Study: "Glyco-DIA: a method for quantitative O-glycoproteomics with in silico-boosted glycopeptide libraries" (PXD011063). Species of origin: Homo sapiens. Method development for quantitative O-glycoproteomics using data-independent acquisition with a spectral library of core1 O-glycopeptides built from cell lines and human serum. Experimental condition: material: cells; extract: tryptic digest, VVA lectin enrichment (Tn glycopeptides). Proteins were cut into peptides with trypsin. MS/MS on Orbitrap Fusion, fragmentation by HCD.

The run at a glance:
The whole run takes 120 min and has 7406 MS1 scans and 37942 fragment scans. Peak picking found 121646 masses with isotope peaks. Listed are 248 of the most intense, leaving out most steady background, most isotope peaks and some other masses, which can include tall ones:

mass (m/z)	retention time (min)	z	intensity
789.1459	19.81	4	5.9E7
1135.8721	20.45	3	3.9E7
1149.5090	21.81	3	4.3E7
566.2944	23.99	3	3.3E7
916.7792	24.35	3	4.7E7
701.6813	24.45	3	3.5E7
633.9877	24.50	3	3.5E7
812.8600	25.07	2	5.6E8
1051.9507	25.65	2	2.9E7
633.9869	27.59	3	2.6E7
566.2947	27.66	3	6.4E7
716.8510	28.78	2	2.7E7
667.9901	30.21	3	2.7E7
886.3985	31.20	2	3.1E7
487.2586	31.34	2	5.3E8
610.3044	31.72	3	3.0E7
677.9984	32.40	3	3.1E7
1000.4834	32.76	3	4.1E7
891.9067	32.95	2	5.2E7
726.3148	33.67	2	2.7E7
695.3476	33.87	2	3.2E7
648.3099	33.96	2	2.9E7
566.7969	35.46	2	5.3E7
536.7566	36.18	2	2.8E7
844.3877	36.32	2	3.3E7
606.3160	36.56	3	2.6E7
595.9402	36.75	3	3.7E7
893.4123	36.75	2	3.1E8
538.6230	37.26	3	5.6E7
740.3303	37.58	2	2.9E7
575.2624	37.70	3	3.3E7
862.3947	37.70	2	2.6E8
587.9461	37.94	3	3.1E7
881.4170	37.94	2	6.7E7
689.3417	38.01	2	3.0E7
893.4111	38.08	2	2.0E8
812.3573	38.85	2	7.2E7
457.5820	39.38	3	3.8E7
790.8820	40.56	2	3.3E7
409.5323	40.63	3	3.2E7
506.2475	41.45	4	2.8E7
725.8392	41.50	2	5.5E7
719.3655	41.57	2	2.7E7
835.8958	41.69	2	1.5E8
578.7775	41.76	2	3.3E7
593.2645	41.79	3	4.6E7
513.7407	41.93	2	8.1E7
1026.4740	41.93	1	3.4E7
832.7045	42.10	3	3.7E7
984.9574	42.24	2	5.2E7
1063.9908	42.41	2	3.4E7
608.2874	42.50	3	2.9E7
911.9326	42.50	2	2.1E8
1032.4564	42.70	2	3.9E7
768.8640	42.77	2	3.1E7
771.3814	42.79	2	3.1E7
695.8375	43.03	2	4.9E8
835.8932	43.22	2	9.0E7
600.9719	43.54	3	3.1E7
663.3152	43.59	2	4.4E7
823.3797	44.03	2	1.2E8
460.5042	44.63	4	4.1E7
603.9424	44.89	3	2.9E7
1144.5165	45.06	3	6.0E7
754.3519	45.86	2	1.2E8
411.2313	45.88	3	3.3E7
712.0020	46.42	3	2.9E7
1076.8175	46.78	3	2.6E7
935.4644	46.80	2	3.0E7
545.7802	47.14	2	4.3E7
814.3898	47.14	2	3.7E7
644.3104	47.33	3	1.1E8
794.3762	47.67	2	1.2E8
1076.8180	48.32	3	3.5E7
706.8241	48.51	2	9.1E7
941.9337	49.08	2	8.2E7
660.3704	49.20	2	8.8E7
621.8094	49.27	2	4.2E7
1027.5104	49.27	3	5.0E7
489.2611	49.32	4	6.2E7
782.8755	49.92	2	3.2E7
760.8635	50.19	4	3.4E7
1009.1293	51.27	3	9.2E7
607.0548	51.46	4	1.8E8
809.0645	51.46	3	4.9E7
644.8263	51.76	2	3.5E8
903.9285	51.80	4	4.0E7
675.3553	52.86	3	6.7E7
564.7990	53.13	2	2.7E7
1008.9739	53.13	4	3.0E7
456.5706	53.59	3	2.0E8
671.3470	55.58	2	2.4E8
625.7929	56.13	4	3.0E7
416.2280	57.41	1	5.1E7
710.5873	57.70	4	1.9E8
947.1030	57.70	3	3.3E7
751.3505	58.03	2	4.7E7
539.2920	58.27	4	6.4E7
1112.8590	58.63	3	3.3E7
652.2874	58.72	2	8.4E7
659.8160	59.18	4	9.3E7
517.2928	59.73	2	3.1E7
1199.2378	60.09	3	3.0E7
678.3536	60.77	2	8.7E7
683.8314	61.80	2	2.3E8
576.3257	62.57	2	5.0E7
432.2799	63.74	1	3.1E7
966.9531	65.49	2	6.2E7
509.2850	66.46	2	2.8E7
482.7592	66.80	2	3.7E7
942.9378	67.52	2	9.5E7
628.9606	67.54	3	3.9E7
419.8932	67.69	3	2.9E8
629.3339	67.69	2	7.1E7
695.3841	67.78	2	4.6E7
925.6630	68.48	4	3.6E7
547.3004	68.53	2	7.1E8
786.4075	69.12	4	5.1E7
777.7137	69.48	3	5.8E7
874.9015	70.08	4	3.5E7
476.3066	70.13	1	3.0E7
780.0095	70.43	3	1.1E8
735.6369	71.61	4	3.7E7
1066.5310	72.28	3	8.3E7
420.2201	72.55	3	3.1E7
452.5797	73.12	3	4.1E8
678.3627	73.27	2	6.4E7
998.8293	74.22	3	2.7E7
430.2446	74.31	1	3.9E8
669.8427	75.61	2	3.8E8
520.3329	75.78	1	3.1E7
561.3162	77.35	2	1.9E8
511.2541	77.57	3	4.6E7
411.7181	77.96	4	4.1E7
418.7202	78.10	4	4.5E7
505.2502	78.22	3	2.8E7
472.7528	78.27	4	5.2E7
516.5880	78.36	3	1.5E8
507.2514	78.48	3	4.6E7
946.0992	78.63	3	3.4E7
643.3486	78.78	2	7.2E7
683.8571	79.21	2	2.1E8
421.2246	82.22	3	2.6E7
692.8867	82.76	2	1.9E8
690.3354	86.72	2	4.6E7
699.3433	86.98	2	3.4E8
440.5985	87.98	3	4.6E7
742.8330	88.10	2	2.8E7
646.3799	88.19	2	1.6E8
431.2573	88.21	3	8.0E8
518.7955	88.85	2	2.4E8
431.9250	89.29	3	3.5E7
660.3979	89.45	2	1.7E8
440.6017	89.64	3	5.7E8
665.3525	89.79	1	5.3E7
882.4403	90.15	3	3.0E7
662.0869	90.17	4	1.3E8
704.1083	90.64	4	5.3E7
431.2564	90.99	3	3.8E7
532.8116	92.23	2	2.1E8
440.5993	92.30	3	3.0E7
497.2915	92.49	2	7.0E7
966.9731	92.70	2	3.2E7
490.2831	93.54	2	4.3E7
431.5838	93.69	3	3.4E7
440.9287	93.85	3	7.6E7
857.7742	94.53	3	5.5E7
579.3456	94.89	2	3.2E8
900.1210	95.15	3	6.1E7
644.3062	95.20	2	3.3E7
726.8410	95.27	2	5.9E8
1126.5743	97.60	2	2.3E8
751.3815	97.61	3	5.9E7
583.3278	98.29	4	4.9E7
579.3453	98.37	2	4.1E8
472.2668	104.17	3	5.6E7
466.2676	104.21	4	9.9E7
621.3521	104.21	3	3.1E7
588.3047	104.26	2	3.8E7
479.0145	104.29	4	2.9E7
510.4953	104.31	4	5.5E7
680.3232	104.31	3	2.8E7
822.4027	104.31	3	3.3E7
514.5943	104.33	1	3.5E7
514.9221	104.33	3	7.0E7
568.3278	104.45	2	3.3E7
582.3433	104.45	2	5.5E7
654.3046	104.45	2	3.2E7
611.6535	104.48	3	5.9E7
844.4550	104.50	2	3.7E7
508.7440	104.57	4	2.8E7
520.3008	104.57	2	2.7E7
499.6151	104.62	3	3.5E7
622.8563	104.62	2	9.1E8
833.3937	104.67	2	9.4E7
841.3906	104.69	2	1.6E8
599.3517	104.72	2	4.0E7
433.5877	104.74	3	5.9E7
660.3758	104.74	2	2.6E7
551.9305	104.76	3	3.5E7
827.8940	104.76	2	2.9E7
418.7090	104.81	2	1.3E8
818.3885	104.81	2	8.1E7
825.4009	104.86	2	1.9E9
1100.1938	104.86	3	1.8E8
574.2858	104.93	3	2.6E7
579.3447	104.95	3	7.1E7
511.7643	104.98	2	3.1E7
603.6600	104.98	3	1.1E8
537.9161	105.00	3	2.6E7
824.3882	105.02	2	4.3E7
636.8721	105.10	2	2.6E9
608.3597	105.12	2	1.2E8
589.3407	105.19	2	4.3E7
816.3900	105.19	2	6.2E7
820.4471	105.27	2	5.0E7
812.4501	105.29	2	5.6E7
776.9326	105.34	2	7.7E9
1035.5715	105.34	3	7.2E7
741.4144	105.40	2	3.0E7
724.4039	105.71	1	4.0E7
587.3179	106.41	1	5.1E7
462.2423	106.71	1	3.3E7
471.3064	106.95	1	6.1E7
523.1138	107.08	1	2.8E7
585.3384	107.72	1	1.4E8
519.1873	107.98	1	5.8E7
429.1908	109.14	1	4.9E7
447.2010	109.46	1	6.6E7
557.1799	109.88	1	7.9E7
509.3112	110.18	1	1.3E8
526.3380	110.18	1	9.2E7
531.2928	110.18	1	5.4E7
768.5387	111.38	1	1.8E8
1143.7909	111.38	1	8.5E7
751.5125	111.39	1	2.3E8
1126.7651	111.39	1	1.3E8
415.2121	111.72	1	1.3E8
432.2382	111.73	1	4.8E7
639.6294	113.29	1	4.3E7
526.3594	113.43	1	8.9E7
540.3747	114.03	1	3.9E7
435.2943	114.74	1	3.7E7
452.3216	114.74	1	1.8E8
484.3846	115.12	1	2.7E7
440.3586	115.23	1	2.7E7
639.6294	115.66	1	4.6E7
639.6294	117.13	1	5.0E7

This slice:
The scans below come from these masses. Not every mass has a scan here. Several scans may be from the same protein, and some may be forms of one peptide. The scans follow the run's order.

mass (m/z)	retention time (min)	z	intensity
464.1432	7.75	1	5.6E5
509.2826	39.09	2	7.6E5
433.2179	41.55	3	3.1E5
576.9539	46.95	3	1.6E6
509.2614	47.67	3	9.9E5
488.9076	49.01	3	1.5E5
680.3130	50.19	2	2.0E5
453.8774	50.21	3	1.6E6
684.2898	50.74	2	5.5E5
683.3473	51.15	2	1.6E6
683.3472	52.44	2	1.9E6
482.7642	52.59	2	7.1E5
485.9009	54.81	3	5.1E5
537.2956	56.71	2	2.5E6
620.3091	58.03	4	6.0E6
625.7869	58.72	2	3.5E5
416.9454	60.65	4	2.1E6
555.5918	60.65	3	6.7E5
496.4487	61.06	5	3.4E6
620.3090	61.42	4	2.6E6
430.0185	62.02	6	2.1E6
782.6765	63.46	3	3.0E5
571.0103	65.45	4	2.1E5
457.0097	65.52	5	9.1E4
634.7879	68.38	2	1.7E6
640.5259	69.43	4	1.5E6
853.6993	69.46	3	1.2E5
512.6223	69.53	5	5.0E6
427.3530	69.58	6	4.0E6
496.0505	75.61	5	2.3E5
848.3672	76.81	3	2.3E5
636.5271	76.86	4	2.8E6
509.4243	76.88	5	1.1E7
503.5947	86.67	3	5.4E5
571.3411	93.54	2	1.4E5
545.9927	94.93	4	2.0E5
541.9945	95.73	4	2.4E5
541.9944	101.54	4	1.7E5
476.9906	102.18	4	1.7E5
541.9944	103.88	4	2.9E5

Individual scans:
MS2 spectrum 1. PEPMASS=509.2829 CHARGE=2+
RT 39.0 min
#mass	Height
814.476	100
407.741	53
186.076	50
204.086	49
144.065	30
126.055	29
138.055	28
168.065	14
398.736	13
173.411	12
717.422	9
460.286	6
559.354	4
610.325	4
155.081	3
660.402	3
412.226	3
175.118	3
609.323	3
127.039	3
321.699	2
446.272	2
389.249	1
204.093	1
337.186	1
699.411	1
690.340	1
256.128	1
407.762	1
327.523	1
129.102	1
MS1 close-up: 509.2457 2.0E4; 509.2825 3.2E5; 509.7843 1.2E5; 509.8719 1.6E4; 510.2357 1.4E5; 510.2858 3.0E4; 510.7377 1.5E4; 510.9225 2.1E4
Labelled peaks:
y1: 175.118
y3: 389.249
y4: 460.286
y5: 559.354
y6: 660.402
y7: 717.422
b2: 155.081
b3: 256.128
y6-H2O 2+: 321.699
y7-H2O: 699.411
b4-H2O: 337.186
ox HexNAc fragment: 138.055
ox HexNAc fragment: 144.065
ox HexNAc-2H2O: 168.065
ox HexNAc-H2O: 186.076
ox HexNAc: 204.086
Y0 2+: 407.741
Y0: 814.476
Peptide candidates:
1) PGTVATLR with O-linked sugar of composition HexNAc1 (+203.079 Da); the site is not settled [highly likely, 90%]
Source protein: Transmembrane protein 198 (TMEM198, Q66K66)

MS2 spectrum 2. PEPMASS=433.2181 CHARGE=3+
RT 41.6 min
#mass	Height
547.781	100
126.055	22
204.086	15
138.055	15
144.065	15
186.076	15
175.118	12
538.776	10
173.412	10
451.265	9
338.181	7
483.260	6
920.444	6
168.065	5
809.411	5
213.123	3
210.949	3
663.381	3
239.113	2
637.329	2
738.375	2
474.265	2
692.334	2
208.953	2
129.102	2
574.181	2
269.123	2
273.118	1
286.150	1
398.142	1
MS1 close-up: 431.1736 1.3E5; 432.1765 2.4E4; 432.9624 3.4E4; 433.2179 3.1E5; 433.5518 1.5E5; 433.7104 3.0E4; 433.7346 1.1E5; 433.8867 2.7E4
Labelled peaks:
y1: 175.118
y4: 474.265
y5: 637.329
y6: 738.375
y7: 809.411
y8 2+: 483.260
b2: 286.150
b6: 692.334
b8: 920.444
y2-NH3: 273.118
b2-NH3: 269.123
ox HexNAc fragment: 138.055
ox HexNAc fragment: 144.065
ox HexNAc-2H2O: 168.065
ox HexNAc-H2O: 186.076
ox HexNAc: 204.086
Y0 2+: 547.781
Peptide candidates:
1) ERAT(O-HexNAc1)YALDR [highly likely, 90%]
Source protein: Glycoprotein endo-alpha-1,2-mannosidase (MANEA, Q5SRI9)

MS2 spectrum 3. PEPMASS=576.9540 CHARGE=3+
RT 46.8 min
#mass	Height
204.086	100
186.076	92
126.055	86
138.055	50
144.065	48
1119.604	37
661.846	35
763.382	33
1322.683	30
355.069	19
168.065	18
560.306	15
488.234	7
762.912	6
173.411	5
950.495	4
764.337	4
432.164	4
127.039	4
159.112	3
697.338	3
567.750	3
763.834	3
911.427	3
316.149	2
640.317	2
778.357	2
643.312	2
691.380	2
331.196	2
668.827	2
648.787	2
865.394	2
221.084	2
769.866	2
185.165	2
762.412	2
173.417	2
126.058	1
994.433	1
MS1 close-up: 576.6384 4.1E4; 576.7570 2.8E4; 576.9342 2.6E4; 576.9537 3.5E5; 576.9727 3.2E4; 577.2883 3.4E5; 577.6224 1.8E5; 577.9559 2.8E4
Labelled peaks: -
Peptide candidates: no peptide assigned

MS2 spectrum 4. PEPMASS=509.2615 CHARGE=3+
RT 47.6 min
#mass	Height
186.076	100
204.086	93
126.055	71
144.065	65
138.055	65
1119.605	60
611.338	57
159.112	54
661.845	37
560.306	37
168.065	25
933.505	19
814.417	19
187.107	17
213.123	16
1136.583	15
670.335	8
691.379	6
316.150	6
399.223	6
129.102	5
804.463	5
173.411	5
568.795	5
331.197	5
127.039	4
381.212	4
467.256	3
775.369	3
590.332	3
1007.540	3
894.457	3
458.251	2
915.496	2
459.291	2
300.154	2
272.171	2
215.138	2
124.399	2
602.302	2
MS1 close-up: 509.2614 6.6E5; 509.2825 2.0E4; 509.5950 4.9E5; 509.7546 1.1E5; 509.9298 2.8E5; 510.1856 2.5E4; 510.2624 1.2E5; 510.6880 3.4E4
Labelled peaks:
y3: 331.197
y4: 459.291
y5: 590.332
y6: 691.379
y7: 804.463
y8: 933.505
y8 2+: 467.256
b2: 187.107
b3: 316.150
y1-H2O: 129.102
y8-H2O: 915.496
y8-H2O 2+: 458.251
a2: 159.112
ox HexNAc fragment: 138.055
ox HexNAc fragment: 144.065
ox HexNAc-2H2O: 168.065
ox HexNAc-H2O: 186.076
ox HexNAc: 204.086
Y0 2+: 560.306
Y1 2+: 661.845
Y0: 1119.605
int. IT: 215.138
Peptide candidates:
1) SVEITMKPSK + O-linked sugar of composition HexNAc2 (+406.159 Da) (site open) [highly likely, 90%]
Source protein: Glycoprotein endo-alpha-1,2-mannosidase (MANEA, Q5SRI9)

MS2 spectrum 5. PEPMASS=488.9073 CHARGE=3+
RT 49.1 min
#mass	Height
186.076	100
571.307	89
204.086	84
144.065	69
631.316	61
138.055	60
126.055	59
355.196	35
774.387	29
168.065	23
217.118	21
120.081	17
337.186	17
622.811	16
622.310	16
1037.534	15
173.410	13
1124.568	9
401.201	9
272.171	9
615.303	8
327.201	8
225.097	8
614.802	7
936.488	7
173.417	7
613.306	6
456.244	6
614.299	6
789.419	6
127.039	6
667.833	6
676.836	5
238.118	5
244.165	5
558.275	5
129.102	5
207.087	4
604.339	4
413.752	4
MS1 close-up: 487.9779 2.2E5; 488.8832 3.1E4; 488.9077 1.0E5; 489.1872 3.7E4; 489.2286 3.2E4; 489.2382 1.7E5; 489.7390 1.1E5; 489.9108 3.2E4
Labelled peaks:
y5: 604.339
y7: 789.419
y8: 936.488
y9: 1037.534
y10: 1124.568
b2: 225.097
b2-H2O: 207.087
ox HexNAc fragment: 138.055
ox HexNAc fragment: 144.065
ox HexNAc-2H2O: 168.065
ox HexNAc-H2O: 186.076
ox HexNAc: 204.086
Y0 2+: 631.316
Imm-F: 120.081
Peptide candidates:
1) HSTFGQSLTQR plus O-linked sugar of composition HexNAc1 (+203.079 Da), site not determined [highly likely, 90%]
Source protein: Neuroendocrine secretory protein 55 (GNAS, O95467)

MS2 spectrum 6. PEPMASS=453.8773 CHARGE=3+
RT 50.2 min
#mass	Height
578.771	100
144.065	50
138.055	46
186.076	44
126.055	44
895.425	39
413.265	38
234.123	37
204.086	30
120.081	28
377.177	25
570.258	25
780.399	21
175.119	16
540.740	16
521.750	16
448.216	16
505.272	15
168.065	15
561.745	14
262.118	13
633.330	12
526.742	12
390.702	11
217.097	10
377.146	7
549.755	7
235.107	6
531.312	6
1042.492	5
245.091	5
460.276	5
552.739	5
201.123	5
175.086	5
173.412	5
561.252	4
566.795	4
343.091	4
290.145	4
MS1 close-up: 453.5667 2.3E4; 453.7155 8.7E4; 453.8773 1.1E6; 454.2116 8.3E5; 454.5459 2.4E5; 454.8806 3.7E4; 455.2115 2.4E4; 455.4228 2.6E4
Labelled peaks:
y1: 175.119
y2: 290.145
y3: 377.177
y4: 505.272
y5: 633.330
y6: 780.399
y6 2+: 390.702
y7: 895.425
y7 2+: 448.216
y8: 1042.492
y8 2+: 521.750
b2: 262.118
b3: 377.146
b2-NH3: 245.091
a2: 234.123
ox HexNAc fragment: 138.055
ox HexNAc fragment: 144.065
ox HexNAc-2H2O: 168.065
ox HexNAc-H2O: 186.076
ox HexNAc: 204.086
Y0 2+: 578.771
Imm-F: 120.081
Peptide candidates:
1) NFDFQKS(O-HexNAc1)DR [highly likely, 90%]
Source protein: Glycoprotein endo-alpha-1,2-mannosidase (MANEA, Q5SRI9)

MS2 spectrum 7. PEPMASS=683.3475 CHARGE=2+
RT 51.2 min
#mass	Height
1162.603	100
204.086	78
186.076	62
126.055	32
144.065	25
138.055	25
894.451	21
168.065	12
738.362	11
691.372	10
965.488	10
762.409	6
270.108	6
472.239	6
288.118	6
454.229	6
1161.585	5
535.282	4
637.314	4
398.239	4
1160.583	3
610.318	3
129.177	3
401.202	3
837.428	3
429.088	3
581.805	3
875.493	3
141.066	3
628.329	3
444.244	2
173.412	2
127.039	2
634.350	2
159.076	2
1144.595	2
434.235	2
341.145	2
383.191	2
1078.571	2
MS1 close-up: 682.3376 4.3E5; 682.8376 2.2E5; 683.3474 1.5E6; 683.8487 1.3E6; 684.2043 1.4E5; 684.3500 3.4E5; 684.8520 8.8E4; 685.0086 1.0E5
Labelled peaks:
y4: 434.235
y5: 535.282
y6: 634.350
y7: 691.372
y8: 762.409
y9: 875.493
b2: 159.076
b3: 288.118
b4: 401.202
b5: 472.239
b7: 628.329
b2-H2O: 141.066
b3-H2O: 270.108
b4-H2O: 383.191
b5-H2O: 454.229
b7-H2O: 610.318
a5: 444.244
ox HexNAc fragment: 138.055
ox HexNAc fragment: 144.065
ox HexNAc-2H2O: 168.065
ox HexNAc-H2O: 186.076
ox HexNAc: 204.086
Y0 2+: 581.805
Y0: 1162.603
Peptide candidates:
1) GTELAGVTTTGR plus O-linked sugar of composition HexNAc1 (+203.079 Da), site not determined [highly likely, 90%]
Source protein: Solute carrier family 22 member 23 (SLC22A23, A1A5C7)

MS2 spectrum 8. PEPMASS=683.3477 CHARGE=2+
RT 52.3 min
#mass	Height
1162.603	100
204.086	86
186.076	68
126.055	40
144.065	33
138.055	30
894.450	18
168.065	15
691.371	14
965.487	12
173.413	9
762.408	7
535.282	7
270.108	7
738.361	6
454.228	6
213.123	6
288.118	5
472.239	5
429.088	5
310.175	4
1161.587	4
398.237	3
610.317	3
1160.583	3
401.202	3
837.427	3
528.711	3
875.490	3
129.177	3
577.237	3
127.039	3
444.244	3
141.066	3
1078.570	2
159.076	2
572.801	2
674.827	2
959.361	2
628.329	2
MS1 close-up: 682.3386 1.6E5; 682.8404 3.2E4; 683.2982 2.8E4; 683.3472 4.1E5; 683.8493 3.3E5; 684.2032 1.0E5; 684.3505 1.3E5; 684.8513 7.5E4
Labelled peaks:
y5: 535.282
y7: 691.371
y8: 762.408
y9: 875.490
b2: 159.076
b3: 288.118
b4: 401.202
b5: 472.239
b7: 628.329
b2-H2O: 141.066
b3-H2O: 270.108
b5-H2O: 454.228
b7-H2O: 610.317
a5: 444.244
ox HexNAc fragment: 138.055
ox HexNAc fragment: 144.065
ox HexNAc-2H2O: 168.065
ox HexNAc-H2O: 186.076
ox HexNAc: 204.086
Y0: 1162.603
Peptide candidates:
1) GTELAGVTTTGR with O-linked sugar of composition HexNAc1 (+203.079 Da) (unlocalised) [highly likely, 90%]
Source protein: Solute carrier family 22 member 23 (SLC22A23, A1A5C7)

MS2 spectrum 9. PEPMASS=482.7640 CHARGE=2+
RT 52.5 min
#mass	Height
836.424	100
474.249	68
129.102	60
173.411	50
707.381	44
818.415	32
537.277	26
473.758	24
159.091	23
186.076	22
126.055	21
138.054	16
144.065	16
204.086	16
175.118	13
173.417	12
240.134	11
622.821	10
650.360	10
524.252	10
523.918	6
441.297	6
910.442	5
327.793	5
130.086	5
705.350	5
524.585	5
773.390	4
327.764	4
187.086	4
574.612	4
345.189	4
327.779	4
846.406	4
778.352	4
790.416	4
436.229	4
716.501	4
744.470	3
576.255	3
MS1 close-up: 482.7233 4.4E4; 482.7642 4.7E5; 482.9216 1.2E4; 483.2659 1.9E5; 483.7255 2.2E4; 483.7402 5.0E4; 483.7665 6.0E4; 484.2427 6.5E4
Labelled peaks:
y1: 175.118
y3: 436.229
y4: 537.277
y5: 650.360
y6: 707.381
y7: 836.424
y6-H2O 2+: 345.189
y7-H2O: 818.415
b2-H2O: 240.134
p-H2O 2+: 473.758
p-NH3 2+: 474.249
Peptide candidates:
1) KEGLTFNR [almost certain, 99%]
Source protein: GDP-fucose protein O-fucosyltransferase 3 (FUT10, Q6P4F1)

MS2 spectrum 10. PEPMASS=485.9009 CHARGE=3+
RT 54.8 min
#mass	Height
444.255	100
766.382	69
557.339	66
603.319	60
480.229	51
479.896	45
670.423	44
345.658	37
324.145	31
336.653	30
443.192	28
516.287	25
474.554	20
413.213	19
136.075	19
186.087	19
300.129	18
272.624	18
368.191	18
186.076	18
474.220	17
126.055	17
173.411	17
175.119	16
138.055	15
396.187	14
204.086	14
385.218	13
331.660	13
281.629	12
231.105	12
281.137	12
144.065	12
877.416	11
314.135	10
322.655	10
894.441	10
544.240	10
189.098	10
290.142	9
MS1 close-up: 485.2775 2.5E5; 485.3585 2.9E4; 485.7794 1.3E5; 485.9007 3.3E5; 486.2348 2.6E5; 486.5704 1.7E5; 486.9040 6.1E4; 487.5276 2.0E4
Labelled peaks:
y1: 175.119
y4: 516.287
y5: 603.319
y6: 766.382
y7: 894.441
b2: 324.145
b3 2+: 231.105
b4 2+: 281.629
b5 2+: 345.658
y3-NH3: 385.218
y7-NH3: 877.416
b3-H2O: 443.192
b4-H2O: 544.240
b4-H2O 2+: 272.624
b5-H2O 2+: 336.653
p-H2O 3+: 479.896
p-NH3 3+: 480.229
Imm-Y: 136.075
Peptide candidates:
1) HWHTQYSNNIR [almost certain, 99%]
Source protein: Ubiquitin-like modifier-activating enzyme 1 (UBA1, P22314)

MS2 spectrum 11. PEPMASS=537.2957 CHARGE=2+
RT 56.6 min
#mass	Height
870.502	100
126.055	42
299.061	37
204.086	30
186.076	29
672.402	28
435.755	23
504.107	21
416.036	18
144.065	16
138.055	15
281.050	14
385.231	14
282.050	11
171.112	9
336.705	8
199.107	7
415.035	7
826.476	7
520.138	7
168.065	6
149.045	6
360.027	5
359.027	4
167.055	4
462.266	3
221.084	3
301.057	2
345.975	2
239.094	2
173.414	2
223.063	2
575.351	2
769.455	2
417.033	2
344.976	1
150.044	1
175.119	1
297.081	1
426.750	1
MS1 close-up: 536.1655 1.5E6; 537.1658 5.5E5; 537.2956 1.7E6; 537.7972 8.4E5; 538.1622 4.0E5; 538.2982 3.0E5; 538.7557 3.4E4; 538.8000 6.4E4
Labelled peaks:
y1: 175.119
y4: 462.266
y5: 575.351
y6: 672.402
y6 2+: 336.705
y7: 769.455
y7 2+: 385.231
b2: 199.107
a2: 171.112
ox HexNAc fragment: 138.055
ox HexNAc fragment: 144.065
ox HexNAc-2H2O: 168.065
ox HexNAc-H2O: 186.076
ox HexNAc: 204.086
Y0 2+: 435.755
Y0: 870.502
Peptide candidates:
1) TPPLSSLR plus O-linked sugar of composition HexNAc1 (+203.079 Da), site not determined [highly likely, 90%]
Source protein: GDP-fucose protein O-fucosyltransferase 3 (FUT10, Q6P4F1)

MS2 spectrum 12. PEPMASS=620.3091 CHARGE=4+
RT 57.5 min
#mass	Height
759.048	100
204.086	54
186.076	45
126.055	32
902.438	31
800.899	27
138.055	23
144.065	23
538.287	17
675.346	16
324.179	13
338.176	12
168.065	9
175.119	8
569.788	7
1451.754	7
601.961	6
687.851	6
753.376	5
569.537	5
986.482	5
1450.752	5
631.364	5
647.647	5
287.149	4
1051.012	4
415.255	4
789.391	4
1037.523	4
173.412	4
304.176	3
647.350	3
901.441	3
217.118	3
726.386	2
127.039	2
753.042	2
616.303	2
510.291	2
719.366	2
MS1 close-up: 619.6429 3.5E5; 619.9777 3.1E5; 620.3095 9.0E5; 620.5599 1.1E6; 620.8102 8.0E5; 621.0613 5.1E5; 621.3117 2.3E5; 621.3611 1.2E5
Labelled peaks: -
Peptide candidates: no confident match

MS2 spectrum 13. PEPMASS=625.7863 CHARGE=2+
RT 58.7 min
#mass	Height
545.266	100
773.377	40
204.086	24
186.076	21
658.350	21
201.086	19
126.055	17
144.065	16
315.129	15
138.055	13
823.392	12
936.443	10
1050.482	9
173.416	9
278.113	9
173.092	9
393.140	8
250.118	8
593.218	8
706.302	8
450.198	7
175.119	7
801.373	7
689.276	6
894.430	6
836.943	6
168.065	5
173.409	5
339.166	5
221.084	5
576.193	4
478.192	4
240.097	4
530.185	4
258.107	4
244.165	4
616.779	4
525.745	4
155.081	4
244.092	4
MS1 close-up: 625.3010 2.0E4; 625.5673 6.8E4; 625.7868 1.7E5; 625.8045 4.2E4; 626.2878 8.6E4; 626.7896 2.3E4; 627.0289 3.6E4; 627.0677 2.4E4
Labelled peaks:
y1: 175.119
y5: 545.266
y6: 658.350
y7: 773.377
y8: 936.443
y9: 1050.482
y9 2+: 525.745
b2: 201.086
b3: 315.129
b4: 478.192
b5: 593.218
b6: 706.302
b5-NH3: 576.193
b6-NH3: 689.276
a2: 173.092
a4: 450.198
p-H2O 2+: 616.779
int. EN: 244.092
int. NY-CO: 250.118
int. NY: 278.113
int. NYD: 393.140
Peptide candidates:
1) AENYDIPSADR [almost certain, 99%]
Source protein: Ubiquitin-like modifier-activating enzyme 1 (UBA1, P22314)

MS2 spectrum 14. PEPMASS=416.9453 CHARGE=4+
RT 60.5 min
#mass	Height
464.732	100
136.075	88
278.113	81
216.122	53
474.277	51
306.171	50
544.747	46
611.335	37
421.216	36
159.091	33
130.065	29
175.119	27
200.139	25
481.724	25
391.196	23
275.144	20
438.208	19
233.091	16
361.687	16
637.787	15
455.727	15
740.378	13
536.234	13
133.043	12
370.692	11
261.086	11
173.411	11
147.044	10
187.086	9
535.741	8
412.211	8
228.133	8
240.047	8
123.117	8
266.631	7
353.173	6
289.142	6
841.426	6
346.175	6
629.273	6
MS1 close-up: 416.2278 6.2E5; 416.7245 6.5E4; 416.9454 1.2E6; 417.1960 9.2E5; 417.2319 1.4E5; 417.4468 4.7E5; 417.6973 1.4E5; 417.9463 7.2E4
Labelled peaks:
y1: 175.119
y4: 474.277
y5: 611.335
y5 2+: 306.171
y6: 740.378
y6 2+: 370.692
y7: 841.426
y7 2+: 421.216
y8 2+: 464.732
y9 2+: 544.747
y10 2+: 637.787
b2: 278.113
b3: 391.196
y6-H2O 2+: 361.687
y7-H2O 2+: 412.211
y8-H2O 2+: 455.727
y9-H2O 2+: 535.741
y9-NH3 2+: 536.234
y10-NH3 2+: 629.273
b2-NH3: 261.086
int. NI-CO: 200.139
int. NI: 228.133
Imm-C(cam): 133.043
Imm-Y: 136.075
Imm-W: 159.091
Peptide candidates:
1) YNIWC(cam)STEHGNKR [almost certain, 99%]
Source protein: YTH domain-containing family protein 2 (YTHDF2, Q9Y5A9)

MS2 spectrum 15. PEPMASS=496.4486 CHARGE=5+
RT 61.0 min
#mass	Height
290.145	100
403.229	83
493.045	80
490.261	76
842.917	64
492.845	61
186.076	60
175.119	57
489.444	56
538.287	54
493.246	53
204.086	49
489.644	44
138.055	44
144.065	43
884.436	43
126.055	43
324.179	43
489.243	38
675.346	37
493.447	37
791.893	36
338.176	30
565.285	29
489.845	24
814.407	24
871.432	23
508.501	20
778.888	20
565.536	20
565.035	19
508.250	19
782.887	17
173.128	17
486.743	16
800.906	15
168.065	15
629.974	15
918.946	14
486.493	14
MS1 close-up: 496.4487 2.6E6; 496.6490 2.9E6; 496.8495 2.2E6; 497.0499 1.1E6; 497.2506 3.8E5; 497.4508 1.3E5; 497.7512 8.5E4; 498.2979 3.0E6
Labelled peaks: -
Peptide candidates: no reliable match

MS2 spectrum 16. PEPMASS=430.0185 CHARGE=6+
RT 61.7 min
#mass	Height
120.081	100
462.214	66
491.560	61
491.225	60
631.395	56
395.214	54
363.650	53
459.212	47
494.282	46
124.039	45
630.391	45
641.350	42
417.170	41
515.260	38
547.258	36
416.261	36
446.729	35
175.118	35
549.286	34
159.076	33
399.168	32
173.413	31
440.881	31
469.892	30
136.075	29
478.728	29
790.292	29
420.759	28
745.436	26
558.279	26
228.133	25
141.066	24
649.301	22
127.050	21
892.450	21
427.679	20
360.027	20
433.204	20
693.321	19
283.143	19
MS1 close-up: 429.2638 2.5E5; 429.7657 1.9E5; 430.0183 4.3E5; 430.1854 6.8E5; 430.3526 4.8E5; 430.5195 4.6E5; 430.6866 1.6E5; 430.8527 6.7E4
Labelled peaks:
y1: 175.118
y3: 459.212
y4: 558.279
y8 2+: 478.728
y9 2+: 547.258
y11 2+: 649.301
y11 3+: 433.204
y12 3+: 462.214
y13 3+: 491.225
b9: 790.292
y3-CH4SO: 395.214
y4-CH4SO: 494.282
y5-CH4SO: 641.350
y8-CH4SO: 892.450
y8-CH4SO 2+: 446.729
y9-CH4SO 2+: 515.260
b2-CH4SO: 141.066
Imm-F: 120.081
Imm-Y: 136.075
y13 3+ M+1: 491.560
Peptide candidates:
1) GM(ox)GGHGYGGAGDASSGFHGGHFVHM(ox)R [highly likely, 90%]
Source protein: Heterogeneous nuclear ribonucleoprotein H3 (HNRNPH3, P31942)

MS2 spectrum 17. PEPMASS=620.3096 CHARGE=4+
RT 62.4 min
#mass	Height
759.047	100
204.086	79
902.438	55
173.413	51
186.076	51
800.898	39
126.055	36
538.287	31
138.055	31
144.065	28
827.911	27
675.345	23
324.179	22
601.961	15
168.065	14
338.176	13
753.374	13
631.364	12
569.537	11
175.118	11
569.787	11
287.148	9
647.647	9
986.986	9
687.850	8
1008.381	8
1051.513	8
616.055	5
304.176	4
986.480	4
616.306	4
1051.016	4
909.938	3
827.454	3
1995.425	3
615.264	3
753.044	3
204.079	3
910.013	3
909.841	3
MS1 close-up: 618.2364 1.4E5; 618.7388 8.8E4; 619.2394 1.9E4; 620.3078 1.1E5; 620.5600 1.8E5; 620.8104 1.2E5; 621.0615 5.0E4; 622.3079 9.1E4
Labelled peaks: -
Peptide candidates: not identified

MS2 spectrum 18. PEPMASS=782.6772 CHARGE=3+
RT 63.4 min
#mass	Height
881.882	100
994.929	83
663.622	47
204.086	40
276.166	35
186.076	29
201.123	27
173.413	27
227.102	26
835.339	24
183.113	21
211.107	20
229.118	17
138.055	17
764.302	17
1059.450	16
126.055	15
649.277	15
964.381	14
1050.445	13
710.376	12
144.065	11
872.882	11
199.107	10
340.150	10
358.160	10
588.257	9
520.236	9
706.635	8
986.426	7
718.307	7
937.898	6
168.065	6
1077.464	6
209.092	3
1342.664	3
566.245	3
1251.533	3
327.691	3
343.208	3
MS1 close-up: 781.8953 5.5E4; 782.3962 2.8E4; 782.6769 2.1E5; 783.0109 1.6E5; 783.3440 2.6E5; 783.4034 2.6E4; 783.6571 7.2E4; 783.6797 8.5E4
Labelled peaks:
y2: 276.166
y4: 520.236
y5: 649.277
y6: 764.302
y7: 835.339
y8: 964.381
y9: 1077.464
y12 2+: 718.307
y15 2+: 881.882
y17 2+: 994.929
y17 3+: 663.622
y18 2+: 1059.450
y18 3+: 706.635
b2: 229.118
b3: 358.160
y15-H2O 2+: 872.882
y16-NH3 2+: 937.898
y18-H2O 2+: 1050.445
b2-H2O: 211.107
b3-H2O: 340.150
b5-H2O: 566.245
b11-H2O: 1251.533
a2: 201.123
int. PT: 199.107
int. EP-H2O: 209.092
int. EP: 227.102
Peptide candidates:
1) EVEPEPTEDKDLEADEEDTR [almost certain, 99%]
Source protein: Eukaryotic translation initiation factor 2 subunit 2 (EIF2S2, P20042)

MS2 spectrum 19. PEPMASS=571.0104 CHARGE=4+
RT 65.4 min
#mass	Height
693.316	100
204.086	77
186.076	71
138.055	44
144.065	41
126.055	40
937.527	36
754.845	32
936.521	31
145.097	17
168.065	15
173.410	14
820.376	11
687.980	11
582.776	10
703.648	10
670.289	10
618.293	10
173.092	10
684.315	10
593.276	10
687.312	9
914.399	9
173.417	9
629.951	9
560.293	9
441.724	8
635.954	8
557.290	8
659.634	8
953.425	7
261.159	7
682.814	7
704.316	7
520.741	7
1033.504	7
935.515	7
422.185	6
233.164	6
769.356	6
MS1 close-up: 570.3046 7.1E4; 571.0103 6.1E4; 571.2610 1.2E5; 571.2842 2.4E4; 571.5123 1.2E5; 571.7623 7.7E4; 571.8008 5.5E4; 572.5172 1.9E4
Labelled peaks:
y4: 560.293
y8: 1033.504
y9 2+: 582.776
y10 2+: 618.293
y11 2+: 682.814
y13 2+: 820.376
y15 2+: 953.425
y15 3+: 635.954
y16 3+: 659.634
b2: 173.092
b7 2+: 422.185
b8: 914.399
a2: 145.097
ox HexNAc fragment: 138.055
ox HexNAc fragment: 144.065
ox HexNAc-2H2O: 168.065
ox HexNAc-H2O: 186.076
ox HexNAc: 204.086
Y0 3+: 693.316
Peptide candidates:
1) TAEHFQEAMEESKTHFR with O-linked sugar of composition HexNAc1 (+203.079 Da) (unlocalised) [highly likely, 90%]
Source protein: 45 kDa calcium-binding protein (SDF4, Q9BRK5)

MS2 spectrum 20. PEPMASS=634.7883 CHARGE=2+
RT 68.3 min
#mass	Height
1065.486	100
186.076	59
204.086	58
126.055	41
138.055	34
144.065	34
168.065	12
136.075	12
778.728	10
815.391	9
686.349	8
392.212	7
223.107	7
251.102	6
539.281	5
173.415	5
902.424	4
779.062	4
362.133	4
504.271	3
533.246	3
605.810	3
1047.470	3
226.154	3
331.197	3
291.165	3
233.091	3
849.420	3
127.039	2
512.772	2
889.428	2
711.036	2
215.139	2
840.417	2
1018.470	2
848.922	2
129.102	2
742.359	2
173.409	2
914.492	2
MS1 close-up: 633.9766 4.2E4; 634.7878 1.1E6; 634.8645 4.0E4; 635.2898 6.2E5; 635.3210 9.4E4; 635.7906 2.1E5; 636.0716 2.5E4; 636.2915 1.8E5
Labelled peaks:
y3: 291.165
y4: 392.212
y5: 539.281
y6: 686.349
y7: 815.391
y8: 902.424
b2: 251.102
y1-H2O: 129.102
b2-H2O: 233.091
b3-H2O: 362.133
a2: 223.107
ox HexNAc fragment: 138.055
ox HexNAc fragment: 144.065
ox HexNAc-2H2O: 168.065
ox HexNAc-H2O: 186.076
ox HexNAc: 204.086
Y0 2+: 533.246
Y0: 1065.486
Imm-Y: 136.075
Peptide candidates:
1) YSEFFTGSK with O-linked sugar of composition HexNAc1 (+203.079 Da); the site is not settled [highly likely, 90%]
Source protein: 45 kDa calcium-binding protein (SDF4, Q9BRK5)

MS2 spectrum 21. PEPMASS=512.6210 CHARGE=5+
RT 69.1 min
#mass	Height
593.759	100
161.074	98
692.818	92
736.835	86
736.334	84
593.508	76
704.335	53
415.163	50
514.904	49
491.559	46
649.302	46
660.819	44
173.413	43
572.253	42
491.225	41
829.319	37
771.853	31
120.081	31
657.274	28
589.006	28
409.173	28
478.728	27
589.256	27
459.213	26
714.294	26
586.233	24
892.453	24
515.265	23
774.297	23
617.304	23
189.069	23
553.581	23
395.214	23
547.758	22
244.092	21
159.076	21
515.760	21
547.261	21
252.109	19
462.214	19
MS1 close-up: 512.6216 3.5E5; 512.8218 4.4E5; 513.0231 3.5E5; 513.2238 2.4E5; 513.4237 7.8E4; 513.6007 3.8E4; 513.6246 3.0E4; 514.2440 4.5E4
Compared with scan 16, this peptide measures about 16.00 Da lighter. The peaks in common include scan 16's y3, y8 2+, y9 2+, y11 2+, y12 3+ and y13 3+. Shifted by that mass: that scan's b9 to 774.297.
Labelled peaks:
y3: 459.213
y8 2+: 478.728
y9 2+: 547.261
y11 2+: 649.302
y12 2+: 692.818
y12 3+: 462.214
y13 2+: 736.334
y13 3+: 491.225
y14 2+: 771.853
y14 3+: 514.904
y16 3+: 572.253
b2: 189.069
b9: 774.297
y3-CH4SO: 395.214
y8-CH4SO: 892.453
y11-CH4SO 2+: 617.304
y12-CH4SO 2+: 660.819
y13-CH4SO 2+: 704.335
a2: 161.074
int. AS: 159.076
int. AGD: 244.092
int. GGH: 252.109
Imm-F: 120.081
y13 3+ M+1: 491.559
y9 2+ M+1: 547.758
y13 2+ M+1: 736.835
Peptide candidates:
1) GMGGHGYGGAGDASSGFHGGHFVHM(ox)R [highly likely, 90%]
Source protein: Heterogeneous nuclear ribonucleoprotein H3 (HNRNPH3, P31942)

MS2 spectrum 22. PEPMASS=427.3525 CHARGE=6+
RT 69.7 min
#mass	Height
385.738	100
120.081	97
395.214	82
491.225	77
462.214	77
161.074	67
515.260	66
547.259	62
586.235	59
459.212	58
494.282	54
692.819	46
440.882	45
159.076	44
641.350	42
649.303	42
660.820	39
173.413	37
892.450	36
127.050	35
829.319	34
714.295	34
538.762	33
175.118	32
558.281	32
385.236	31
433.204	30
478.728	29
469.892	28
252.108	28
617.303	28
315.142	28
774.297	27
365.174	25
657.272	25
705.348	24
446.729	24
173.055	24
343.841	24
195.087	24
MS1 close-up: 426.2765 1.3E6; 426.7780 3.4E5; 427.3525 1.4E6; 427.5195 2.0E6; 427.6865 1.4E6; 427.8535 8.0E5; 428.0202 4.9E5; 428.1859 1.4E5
The same neutral mass as scan 21, at another charge. Shared peaks include scan 21's b9, y3, y8 2+, y9 2+, y11 2+, y12 2+, y12 3+ and y13 3+.
Labelled peaks:
y1: 175.118
y3: 459.212
y4: 558.281
y5: 705.348
y8 2+: 478.728
y9 2+: 547.259
y9 3+: 365.174
y11 2+: 649.303
y11 3+: 433.204
y12 2+: 692.819
y12 3+: 462.214
y13 3+: 491.225
b9: 774.297
y3-CH4SO: 395.214
y4-CH4SO: 494.282
y5-CH4SO: 641.350
y8-CH4SO: 892.450
y8-CH4SO 2+: 446.729
y9-CH4SO 2+: 515.260
y11-CH4SO 2+: 617.303
y12-CH4SO 2+: 660.820
a2: 161.074
int. AS: 159.076
int. GD: 173.055
int. GH: 195.087
int. GGH: 252.108
Imm-F: 120.081
Peptide candidates:
1) GMGGHGYGGAGDASSGFHGGHFVHM(ox)R [highly likely, 90%]
Source protein: Heterogeneous nuclear ribonucleoprotein H3 (HNRNPH3, P31942)

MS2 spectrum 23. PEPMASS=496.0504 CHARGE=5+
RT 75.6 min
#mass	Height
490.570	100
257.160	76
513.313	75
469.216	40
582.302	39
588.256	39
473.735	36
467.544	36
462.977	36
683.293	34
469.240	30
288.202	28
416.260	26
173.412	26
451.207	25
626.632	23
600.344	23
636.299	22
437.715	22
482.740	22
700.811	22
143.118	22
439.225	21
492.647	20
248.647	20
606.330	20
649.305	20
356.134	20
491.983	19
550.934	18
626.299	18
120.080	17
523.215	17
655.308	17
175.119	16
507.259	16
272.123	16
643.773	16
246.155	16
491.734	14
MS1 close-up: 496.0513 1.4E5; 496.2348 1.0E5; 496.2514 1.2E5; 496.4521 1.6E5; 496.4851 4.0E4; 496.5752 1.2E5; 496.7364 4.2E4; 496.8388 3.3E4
Labelled peaks:
y1: 175.119
y2: 288.202
y3: 416.260
y4: 513.313
y4 2+: 257.160
y5: 600.344
b4: 523.215
b5: 636.299
b7 2+: 439.225
b8 2+: 482.740
b14 3+: 550.934
b16 3+: 626.299
b17 3+: 655.308
y4-NH3 2+: 248.647
y8-H2O 2+: 469.240
b8-H2O 2+: 473.735
p-NH3 5+: 492.647
b16 3+ M+1: 626.632
Peptide candidates:
1) (pyro)-QHHHLLQSPVSHHEPESPQLR [almost certain, 99%]
Source protein: Brefeldin A-inhibited guanine nucleotide-exchange protein 1 (ARFGEF1, Q9Y6D6)

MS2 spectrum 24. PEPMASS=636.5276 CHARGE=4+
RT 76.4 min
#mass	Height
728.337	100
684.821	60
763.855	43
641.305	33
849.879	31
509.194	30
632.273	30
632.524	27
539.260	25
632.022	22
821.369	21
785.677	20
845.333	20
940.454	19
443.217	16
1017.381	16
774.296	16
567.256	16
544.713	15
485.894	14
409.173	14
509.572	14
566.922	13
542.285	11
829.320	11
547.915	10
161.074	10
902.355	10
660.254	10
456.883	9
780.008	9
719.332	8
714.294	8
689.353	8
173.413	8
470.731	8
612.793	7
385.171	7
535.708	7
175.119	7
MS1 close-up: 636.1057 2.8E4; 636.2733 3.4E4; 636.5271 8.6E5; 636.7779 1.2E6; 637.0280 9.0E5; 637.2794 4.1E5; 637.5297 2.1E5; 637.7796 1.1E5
Relative to scan 21, the neutral mass is about 15.99 Da lighter. Shared peaks include scan 21's b9. Shifted by that mass, divided by the ion's charge: that scan's y3 to 443.217, y8 2+ to 470.731, y9 2+ to 539.260, y11 2+ to 641.305, y12 2+ to 684.821.
Labelled peaks:
y1: 175.119
y3: 443.217
y4: 542.285
y5: 689.353
y8: 940.454
y8 2+: 470.731
y9 2+: 539.260
y10 2+: 612.793
y11 2+: 641.305
y12 2+: 684.821
y12 3+: 456.883
y13 2+: 728.337
y13 3+: 485.894
y14 2+: 763.855
y14 3+: 509.572
y15 2+: 821.369
y15 3+: 547.915
y16 2+: 849.879
y16 3+: 566.922
y24 3+: 785.677
b7: 660.254
b9: 774.296
b10: 845.333
b11: 902.355
b12: 1017.381
b12 2+: 509.194
b13 2+: 544.713
y13-H2O 2+: 719.332
b13-H2O 2+: 535.708
a2: 161.074
p-H2O 4+: 632.022
p-NH3 4+: 632.273
y16 3+ M+1: 567.256
p-NH3 4+ M+1: 632.524
Peptide candidates:
1) GMGGHGYGGAGDASSGFHGGHFVHMR [almost certain, 99%]
Source protein: Heterogeneous nuclear ribonucleoprotein H3 (HNRNPH3, P31942)

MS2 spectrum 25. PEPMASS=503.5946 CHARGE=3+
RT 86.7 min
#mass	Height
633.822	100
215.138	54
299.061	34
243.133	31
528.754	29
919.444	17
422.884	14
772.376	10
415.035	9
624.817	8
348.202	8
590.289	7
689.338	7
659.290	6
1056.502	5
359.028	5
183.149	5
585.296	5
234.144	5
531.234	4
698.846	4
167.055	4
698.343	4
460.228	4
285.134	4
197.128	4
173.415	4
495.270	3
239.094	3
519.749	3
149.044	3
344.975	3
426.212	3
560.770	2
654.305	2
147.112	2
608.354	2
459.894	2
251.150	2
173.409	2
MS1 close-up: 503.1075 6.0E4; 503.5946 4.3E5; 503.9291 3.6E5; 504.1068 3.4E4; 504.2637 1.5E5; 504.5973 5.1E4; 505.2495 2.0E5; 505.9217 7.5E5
Labelled peaks:
y1: 147.112
y2: 234.144
y4: 531.234
y5: 659.290
y6: 772.376
y7: 919.444
y7 2+: 460.228
y8: 1056.502
y8 2+: 528.754
y9 2+: 585.296
y10 2+: 633.822
y10 3+: 422.884
y11 2+: 698.343
b2: 243.133
y8-H2O 2+: 519.749
y10-H2O 2+: 624.817
y11-H2O 2+: 689.338
a2: 215.138
int. LH: 251.150
int. HF: 285.134
int. PLH: 348.202
int. PLHF: 495.270
int. PLHFL: 608.354
y11 2+ M+1: 698.846
Peptide candidates:
1) LEPLHFLQC(cam)HSK [almost certain, 99%]
Source protein: Leucine-rich repeat and WD repeat-containing protein 1 (LRWD1, Q9UFC0)

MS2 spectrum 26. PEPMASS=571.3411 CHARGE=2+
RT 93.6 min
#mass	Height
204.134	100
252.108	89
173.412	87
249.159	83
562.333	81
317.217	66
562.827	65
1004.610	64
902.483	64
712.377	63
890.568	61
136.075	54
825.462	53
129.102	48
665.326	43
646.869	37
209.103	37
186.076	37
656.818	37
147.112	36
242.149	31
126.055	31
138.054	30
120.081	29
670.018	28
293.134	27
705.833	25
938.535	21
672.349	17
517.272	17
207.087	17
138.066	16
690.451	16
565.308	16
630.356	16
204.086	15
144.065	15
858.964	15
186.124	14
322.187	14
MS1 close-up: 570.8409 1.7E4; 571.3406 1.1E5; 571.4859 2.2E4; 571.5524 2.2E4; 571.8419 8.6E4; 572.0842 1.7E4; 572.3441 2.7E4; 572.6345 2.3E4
Labelled peaks:
y1: 147.112
y2: 204.134
y3: 317.217
y6: 690.451
y8: 890.568
y9: 1004.610
b2: 252.108
b5: 565.308
b6: 712.377
b7: 825.462
b8: 938.535
y1-H2O: 129.102
y2-H2O: 186.124
p-H2O 2+: 562.333
p-NH3 2+: 562.827
Imm-F: 120.081
Peptide candidates:
1) HNTVIFILGK [almost certain, 99%]
Source protein: Pseudouridylate synthase RPUSD2 (RPUSD2, Q8IZ73)

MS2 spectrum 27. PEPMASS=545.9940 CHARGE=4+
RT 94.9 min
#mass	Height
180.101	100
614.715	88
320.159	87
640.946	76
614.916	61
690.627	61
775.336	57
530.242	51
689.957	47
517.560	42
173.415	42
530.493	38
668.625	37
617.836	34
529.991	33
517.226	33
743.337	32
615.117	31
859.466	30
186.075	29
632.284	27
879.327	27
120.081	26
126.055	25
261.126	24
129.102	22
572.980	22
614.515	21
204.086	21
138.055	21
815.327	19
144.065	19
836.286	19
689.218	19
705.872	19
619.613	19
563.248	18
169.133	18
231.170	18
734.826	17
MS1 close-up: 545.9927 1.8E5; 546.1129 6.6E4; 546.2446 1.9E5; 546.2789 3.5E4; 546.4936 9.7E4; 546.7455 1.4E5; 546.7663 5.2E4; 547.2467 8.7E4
Labelled peaks:
y6: 879.327
y12 2+: 775.336
y12 3+: 517.226
y15 3+: 640.946
y16 3+: 689.957
b2: 261.126
b5: 632.284
y6-CH4SO: 815.327
y12-CH4SO 2+: 743.337
p-CH4SO 4+: 529.991
Imm-F: 120.081
y12 3+ M+1: 517.560
p-CH4SO 4+ M+1: 530.242
p-CH4SO 4+ M+2: 530.493
Peptide candidates:
1) LM(ox)FSHPAFNQLC(cam)EHM(ox)MR [about even, 55%]
2) LM(ox)FSHPAFNQLC(cam)EHMM(ox)R [less likely, 35%]
Source protein: FAST kinase domain-containing protein 2, mitochondrial (FASTKD2, Q9NYY8)

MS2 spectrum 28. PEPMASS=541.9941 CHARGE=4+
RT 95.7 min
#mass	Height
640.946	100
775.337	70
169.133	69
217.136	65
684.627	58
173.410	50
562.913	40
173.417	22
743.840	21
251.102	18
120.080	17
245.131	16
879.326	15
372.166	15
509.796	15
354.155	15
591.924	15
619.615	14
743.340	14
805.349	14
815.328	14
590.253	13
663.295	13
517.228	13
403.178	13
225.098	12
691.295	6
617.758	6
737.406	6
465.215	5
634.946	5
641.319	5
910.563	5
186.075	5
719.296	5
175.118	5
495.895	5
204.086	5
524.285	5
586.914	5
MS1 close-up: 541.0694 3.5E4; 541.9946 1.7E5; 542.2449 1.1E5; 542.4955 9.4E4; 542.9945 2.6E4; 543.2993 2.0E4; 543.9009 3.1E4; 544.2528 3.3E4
Labelled peaks:
y1: 175.118
y4: 590.253
y5: 719.296
y6: 879.326
y9 2+: 617.758
y10 2+: 691.295
y12 2+: 775.337
y12 3+: 517.228
y13 3+: 562.913
y14 3+: 591.924
y15 3+: 640.946
y16 3+: 684.627
b2: 245.131
y6-CH4SO: 815.328
y12-CH4SO 2+: 743.340
a2: 217.136
int. SH: 225.098
int. FSH-H2O: 354.155
int. FSH: 372.166
Imm-F: 120.080
y12-CH4SO 2+ M+1: 743.840
Peptide candidates:
1) LMFSHPAFNQLC(cam)EHMM(ox)R [about even, 50%]
2) LMFSHPAFNQLC(cam)EHM(ox)MR [about even, 45%]
Source protein: FAST kinase domain-containing protein 2, mitochondrial (FASTKD2, Q9NYY8)

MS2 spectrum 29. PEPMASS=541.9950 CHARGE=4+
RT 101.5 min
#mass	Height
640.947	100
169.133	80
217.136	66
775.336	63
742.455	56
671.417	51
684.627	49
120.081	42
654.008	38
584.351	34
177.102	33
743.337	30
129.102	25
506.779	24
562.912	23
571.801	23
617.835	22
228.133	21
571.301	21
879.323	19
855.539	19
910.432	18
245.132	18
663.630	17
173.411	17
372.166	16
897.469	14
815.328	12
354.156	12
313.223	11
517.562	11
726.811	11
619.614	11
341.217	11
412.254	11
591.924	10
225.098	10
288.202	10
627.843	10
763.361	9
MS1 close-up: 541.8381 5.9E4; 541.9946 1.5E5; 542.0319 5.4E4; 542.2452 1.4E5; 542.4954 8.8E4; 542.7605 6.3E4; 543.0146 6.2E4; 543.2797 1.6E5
Labelled peaks:
y6: 879.323
y11 2+: 726.811
y12 2+: 775.336
y13 3+: 562.912
y14 3+: 591.924
y15 3+: 640.947
y16 3+: 684.627
b2: 245.132
y6-CH4SO: 815.328
y12-CH4SO 2+: 743.337
a2: 217.136
int. FSH-H2O: 354.156
int. FSH: 372.166
Imm-F: 120.081
Peptide candidates:
1) LMFSHPAFNQLC(cam)EHM(ox)MR [about even, 50%]
2) LMFSHPAFNQLC(cam)EHMM(ox)R [less likely, 35%]
Source protein: FAST kinase domain-containing protein 2, mitochondrial (FASTKD2, Q9NYY8)

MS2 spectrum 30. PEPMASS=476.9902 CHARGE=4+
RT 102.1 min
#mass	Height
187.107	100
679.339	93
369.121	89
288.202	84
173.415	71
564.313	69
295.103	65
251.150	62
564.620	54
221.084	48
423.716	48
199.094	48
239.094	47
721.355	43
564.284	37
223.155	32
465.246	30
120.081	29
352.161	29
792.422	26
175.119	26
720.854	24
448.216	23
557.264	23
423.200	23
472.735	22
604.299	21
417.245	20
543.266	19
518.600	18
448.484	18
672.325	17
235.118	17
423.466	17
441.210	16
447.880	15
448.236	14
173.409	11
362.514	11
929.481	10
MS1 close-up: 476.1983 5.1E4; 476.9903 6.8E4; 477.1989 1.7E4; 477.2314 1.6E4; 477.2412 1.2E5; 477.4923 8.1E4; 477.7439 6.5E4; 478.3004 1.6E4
Labelled peaks:
y1: 175.119
y2: 288.202
y3: 417.245
y4: 564.313
y5: 679.339
y6: 792.422
y7: 929.481
y10 2+: 672.325
y11 2+: 720.854
y12 3+: 518.600
y13 3+: 564.284
y13 4+: 423.466
y14 4+: 448.236
b3: 352.161
b4: 465.246
b9 2+: 557.264
b11 3+: 447.880
a2: 187.107
p-NH3 4+: 472.735
int. HL-CO: 223.155
int. PH: 235.118
int. HL: 251.150
Imm-F: 120.081
b11 3+ M+1: 448.216
y14 4+ M+1: 448.484
y13 3+ M+1: 564.620
Peptide candidates:
1) DVHLPHNYHIDFEIR [almost certain, 99%]
Source protein: FAST kinase domain-containing protein 2, mitochondrial (FASTKD2, Q9NYY8)

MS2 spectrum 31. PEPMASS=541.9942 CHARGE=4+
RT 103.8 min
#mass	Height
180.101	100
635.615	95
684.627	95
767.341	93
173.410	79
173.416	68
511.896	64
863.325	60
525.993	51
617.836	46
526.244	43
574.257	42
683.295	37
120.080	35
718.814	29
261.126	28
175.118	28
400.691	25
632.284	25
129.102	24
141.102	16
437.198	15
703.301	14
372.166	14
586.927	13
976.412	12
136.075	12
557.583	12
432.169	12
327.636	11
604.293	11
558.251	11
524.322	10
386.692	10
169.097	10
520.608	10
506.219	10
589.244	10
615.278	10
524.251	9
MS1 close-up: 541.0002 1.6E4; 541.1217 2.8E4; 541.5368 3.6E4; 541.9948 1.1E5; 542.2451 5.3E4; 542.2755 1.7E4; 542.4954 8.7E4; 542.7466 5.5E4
Labelled peaks:
y1: 175.118
y3: 437.198
y4: 574.257
y5: 703.301
y6: 863.325
y6 2+: 432.169
y7: 976.412
y10 2+: 683.295
y11 2+: 718.814
y12 2+: 767.341
y12 3+: 511.896
y13 3+: 557.583
y15 3+: 635.615
y16 3+: 684.627
b2: 261.126
b5: 632.284
b7 2+: 400.691
a5: 604.293
p-CH4SO 4+: 525.993
int. PA-CO: 141.102
int. PA: 169.097
int. FSH: 372.166
Imm-F: 120.080
p-CH4SO 4+ M+1: 526.244
Peptide candidates:
1) LM(ox)FSHPAFNQLC(cam)EHMMR [almost certain, 99%]
Source protein: FAST kinase domain-containing protein 2, mitochondrial (FASTKD2, Q9NYY8)

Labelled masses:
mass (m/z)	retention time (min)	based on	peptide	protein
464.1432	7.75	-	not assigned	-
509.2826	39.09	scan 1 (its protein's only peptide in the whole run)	PGTVATLR with O-linked sugar of composition HexNAc1 (+203.079 Da); the site is not settled	TMEM198 (rests on one peptide)
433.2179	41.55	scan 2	ERAT(O-HexNAc1)YALDR	MANEA
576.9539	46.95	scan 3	not assigned	-
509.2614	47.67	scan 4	SVEITMKPSK, carrying O-linked sugar of composition HexNAc2 (+406.159 Da) at an undetermined site	MANEA
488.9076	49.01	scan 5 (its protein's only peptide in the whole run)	HSTFGQSLTQR with O-linked sugar of composition HexNAc1 (+203.079 Da); the site is not settled	GNAS (rests on one peptide)
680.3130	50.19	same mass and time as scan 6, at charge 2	NFDFQKS(O-HexNAc1)DR	MANEA
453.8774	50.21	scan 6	NFDFQKS(O-HexNAc1)DR	MANEA
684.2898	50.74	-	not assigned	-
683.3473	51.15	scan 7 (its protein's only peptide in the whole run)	GTELAGVTTTGR, carrying O-linked sugar of composition HexNAc1 (+203.079 Da) at an undetermined site	SLC22A23 (rests on one peptide)
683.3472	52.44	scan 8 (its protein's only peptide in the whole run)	GTELAGVTTTGR + O-linked sugar of composition HexNAc1 (+203.079 Da) (site open)	SLC22A23 (rests on one peptide)
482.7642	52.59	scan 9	KEGLTFNR	FUT10
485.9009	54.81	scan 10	HWHTQYSNNIR	UBA1
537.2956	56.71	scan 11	TPPLSSLR + O-linked sugar of composition HexNAc1 (+203.079 Da) (site open)	FUT10
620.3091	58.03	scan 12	not assigned	-
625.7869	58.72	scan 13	AENYDIPSADR	UBA1
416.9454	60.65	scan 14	YNIWC(cam)STEHGNKR	YTHDF2
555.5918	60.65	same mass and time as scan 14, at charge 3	YNIWC(cam)STEHGNKR	YTHDF2
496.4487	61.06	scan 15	not assigned	-
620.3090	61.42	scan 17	not assigned	-
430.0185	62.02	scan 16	GM(ox)GGHGYGGAGDASSGFHGGHFVHM(ox)R	HNRNPH3
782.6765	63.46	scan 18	EVEPEPTEDKDLEADEEDTR	EIF2S2
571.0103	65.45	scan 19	TAEHFQEAMEESKTHFR + O-linked sugar of composition HexNAc1 (+203.079 Da) (site open)	SDF4
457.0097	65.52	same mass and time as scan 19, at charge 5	TAEHFQEAMEESKTHFR, carrying O-linked sugar of composition HexNAc1 (+203.079 Da) at an undetermined site	SDF4
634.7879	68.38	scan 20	YSEFFTGSK with O-linked sugar of composition HexNAc1 (+203.079 Da); the site is not settled	SDF4
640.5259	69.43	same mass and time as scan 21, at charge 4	GMGGHGYGGAGDASSGFHGGHFVHM(ox)R	HNRNPH3
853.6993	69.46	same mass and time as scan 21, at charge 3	GMGGHGYGGAGDASSGFHGGHFVHM(ox)R	HNRNPH3
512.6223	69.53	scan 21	GMGGHGYGGAGDASSGFHGGHFVHM(ox)R	HNRNPH3
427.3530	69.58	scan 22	GMGGHGYGGAGDASSGFHGGHFVHM(ox)R	HNRNPH3
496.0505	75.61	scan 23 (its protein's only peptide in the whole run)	(pyro)-QHHHLLQSPVSHHEPESPQLR	ARFGEF1 (rests on one peptide)
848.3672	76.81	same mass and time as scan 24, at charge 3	GMGGHGYGGAGDASSGFHGGHFVHMR	HNRNPH3
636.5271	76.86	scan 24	GMGGHGYGGAGDASSGFHGGHFVHMR	HNRNPH3
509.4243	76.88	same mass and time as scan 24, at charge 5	GMGGHGYGGAGDASSGFHGGHFVHMR	HNRNPH3
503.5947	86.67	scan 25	LEPLHFLQC(cam)HSK	LRWD1
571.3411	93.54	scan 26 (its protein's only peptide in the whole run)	HNTVIFILGK	RPUSD2 (rests on one peptide)
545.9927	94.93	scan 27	LM(ox)FSHPAFNQLC(cam)EHM(ox)MR (site uncertain)	FASTKD2
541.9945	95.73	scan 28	LMFSHPAFNQLC(cam)EHMM(ox)R (site uncertain)	FASTKD2
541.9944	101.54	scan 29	LMFSHPAFNQLC(cam)EHM(ox)MR (site uncertain)	FASTKD2
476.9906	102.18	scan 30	DVHLPHNYHIDFEIR	FASTKD2
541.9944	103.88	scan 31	LM(ox)FSHPAFNQLC(cam)EHMMR	FASTKD2

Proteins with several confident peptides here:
- Scans 2, 4 and 6: 3 peptides of Glycoprotein endo-alpha-1,2-mannosidase (MANEA, Q5SRI9). These scans cover residues 58-66, 78-87 and 449-457 of its 462 residues.
- Scans 9 and 11: 2 peptides of GDP-fucose protein O-fucosyltransferase 3 (FUT10, Q6P4F1). These scans cover residues 65-72 and 433-440 of its 479 residues.
- Scans 10 and 13: 2 peptides of Ubiquitin-like modifier-activating enzyme 1 (UBA1, P22314). These scans cover residues 713-723 and 870-880 of its 1058 residues.
- Scans 19 and 20: 2 peptides of 45 kDa calcium-binding protein (SDF4, Q9BRK5). These scans cover residues 131-147 and 342-350 of its 362 residues.
- Scans 27, 28, 29, 30 and 31: 2 peptides of FAST kinase domain-containing protein 2, mitochondrial (FASTKD2, Q9NYY8). These scans cover residues 206-222 and 595-609 of its 710 residues.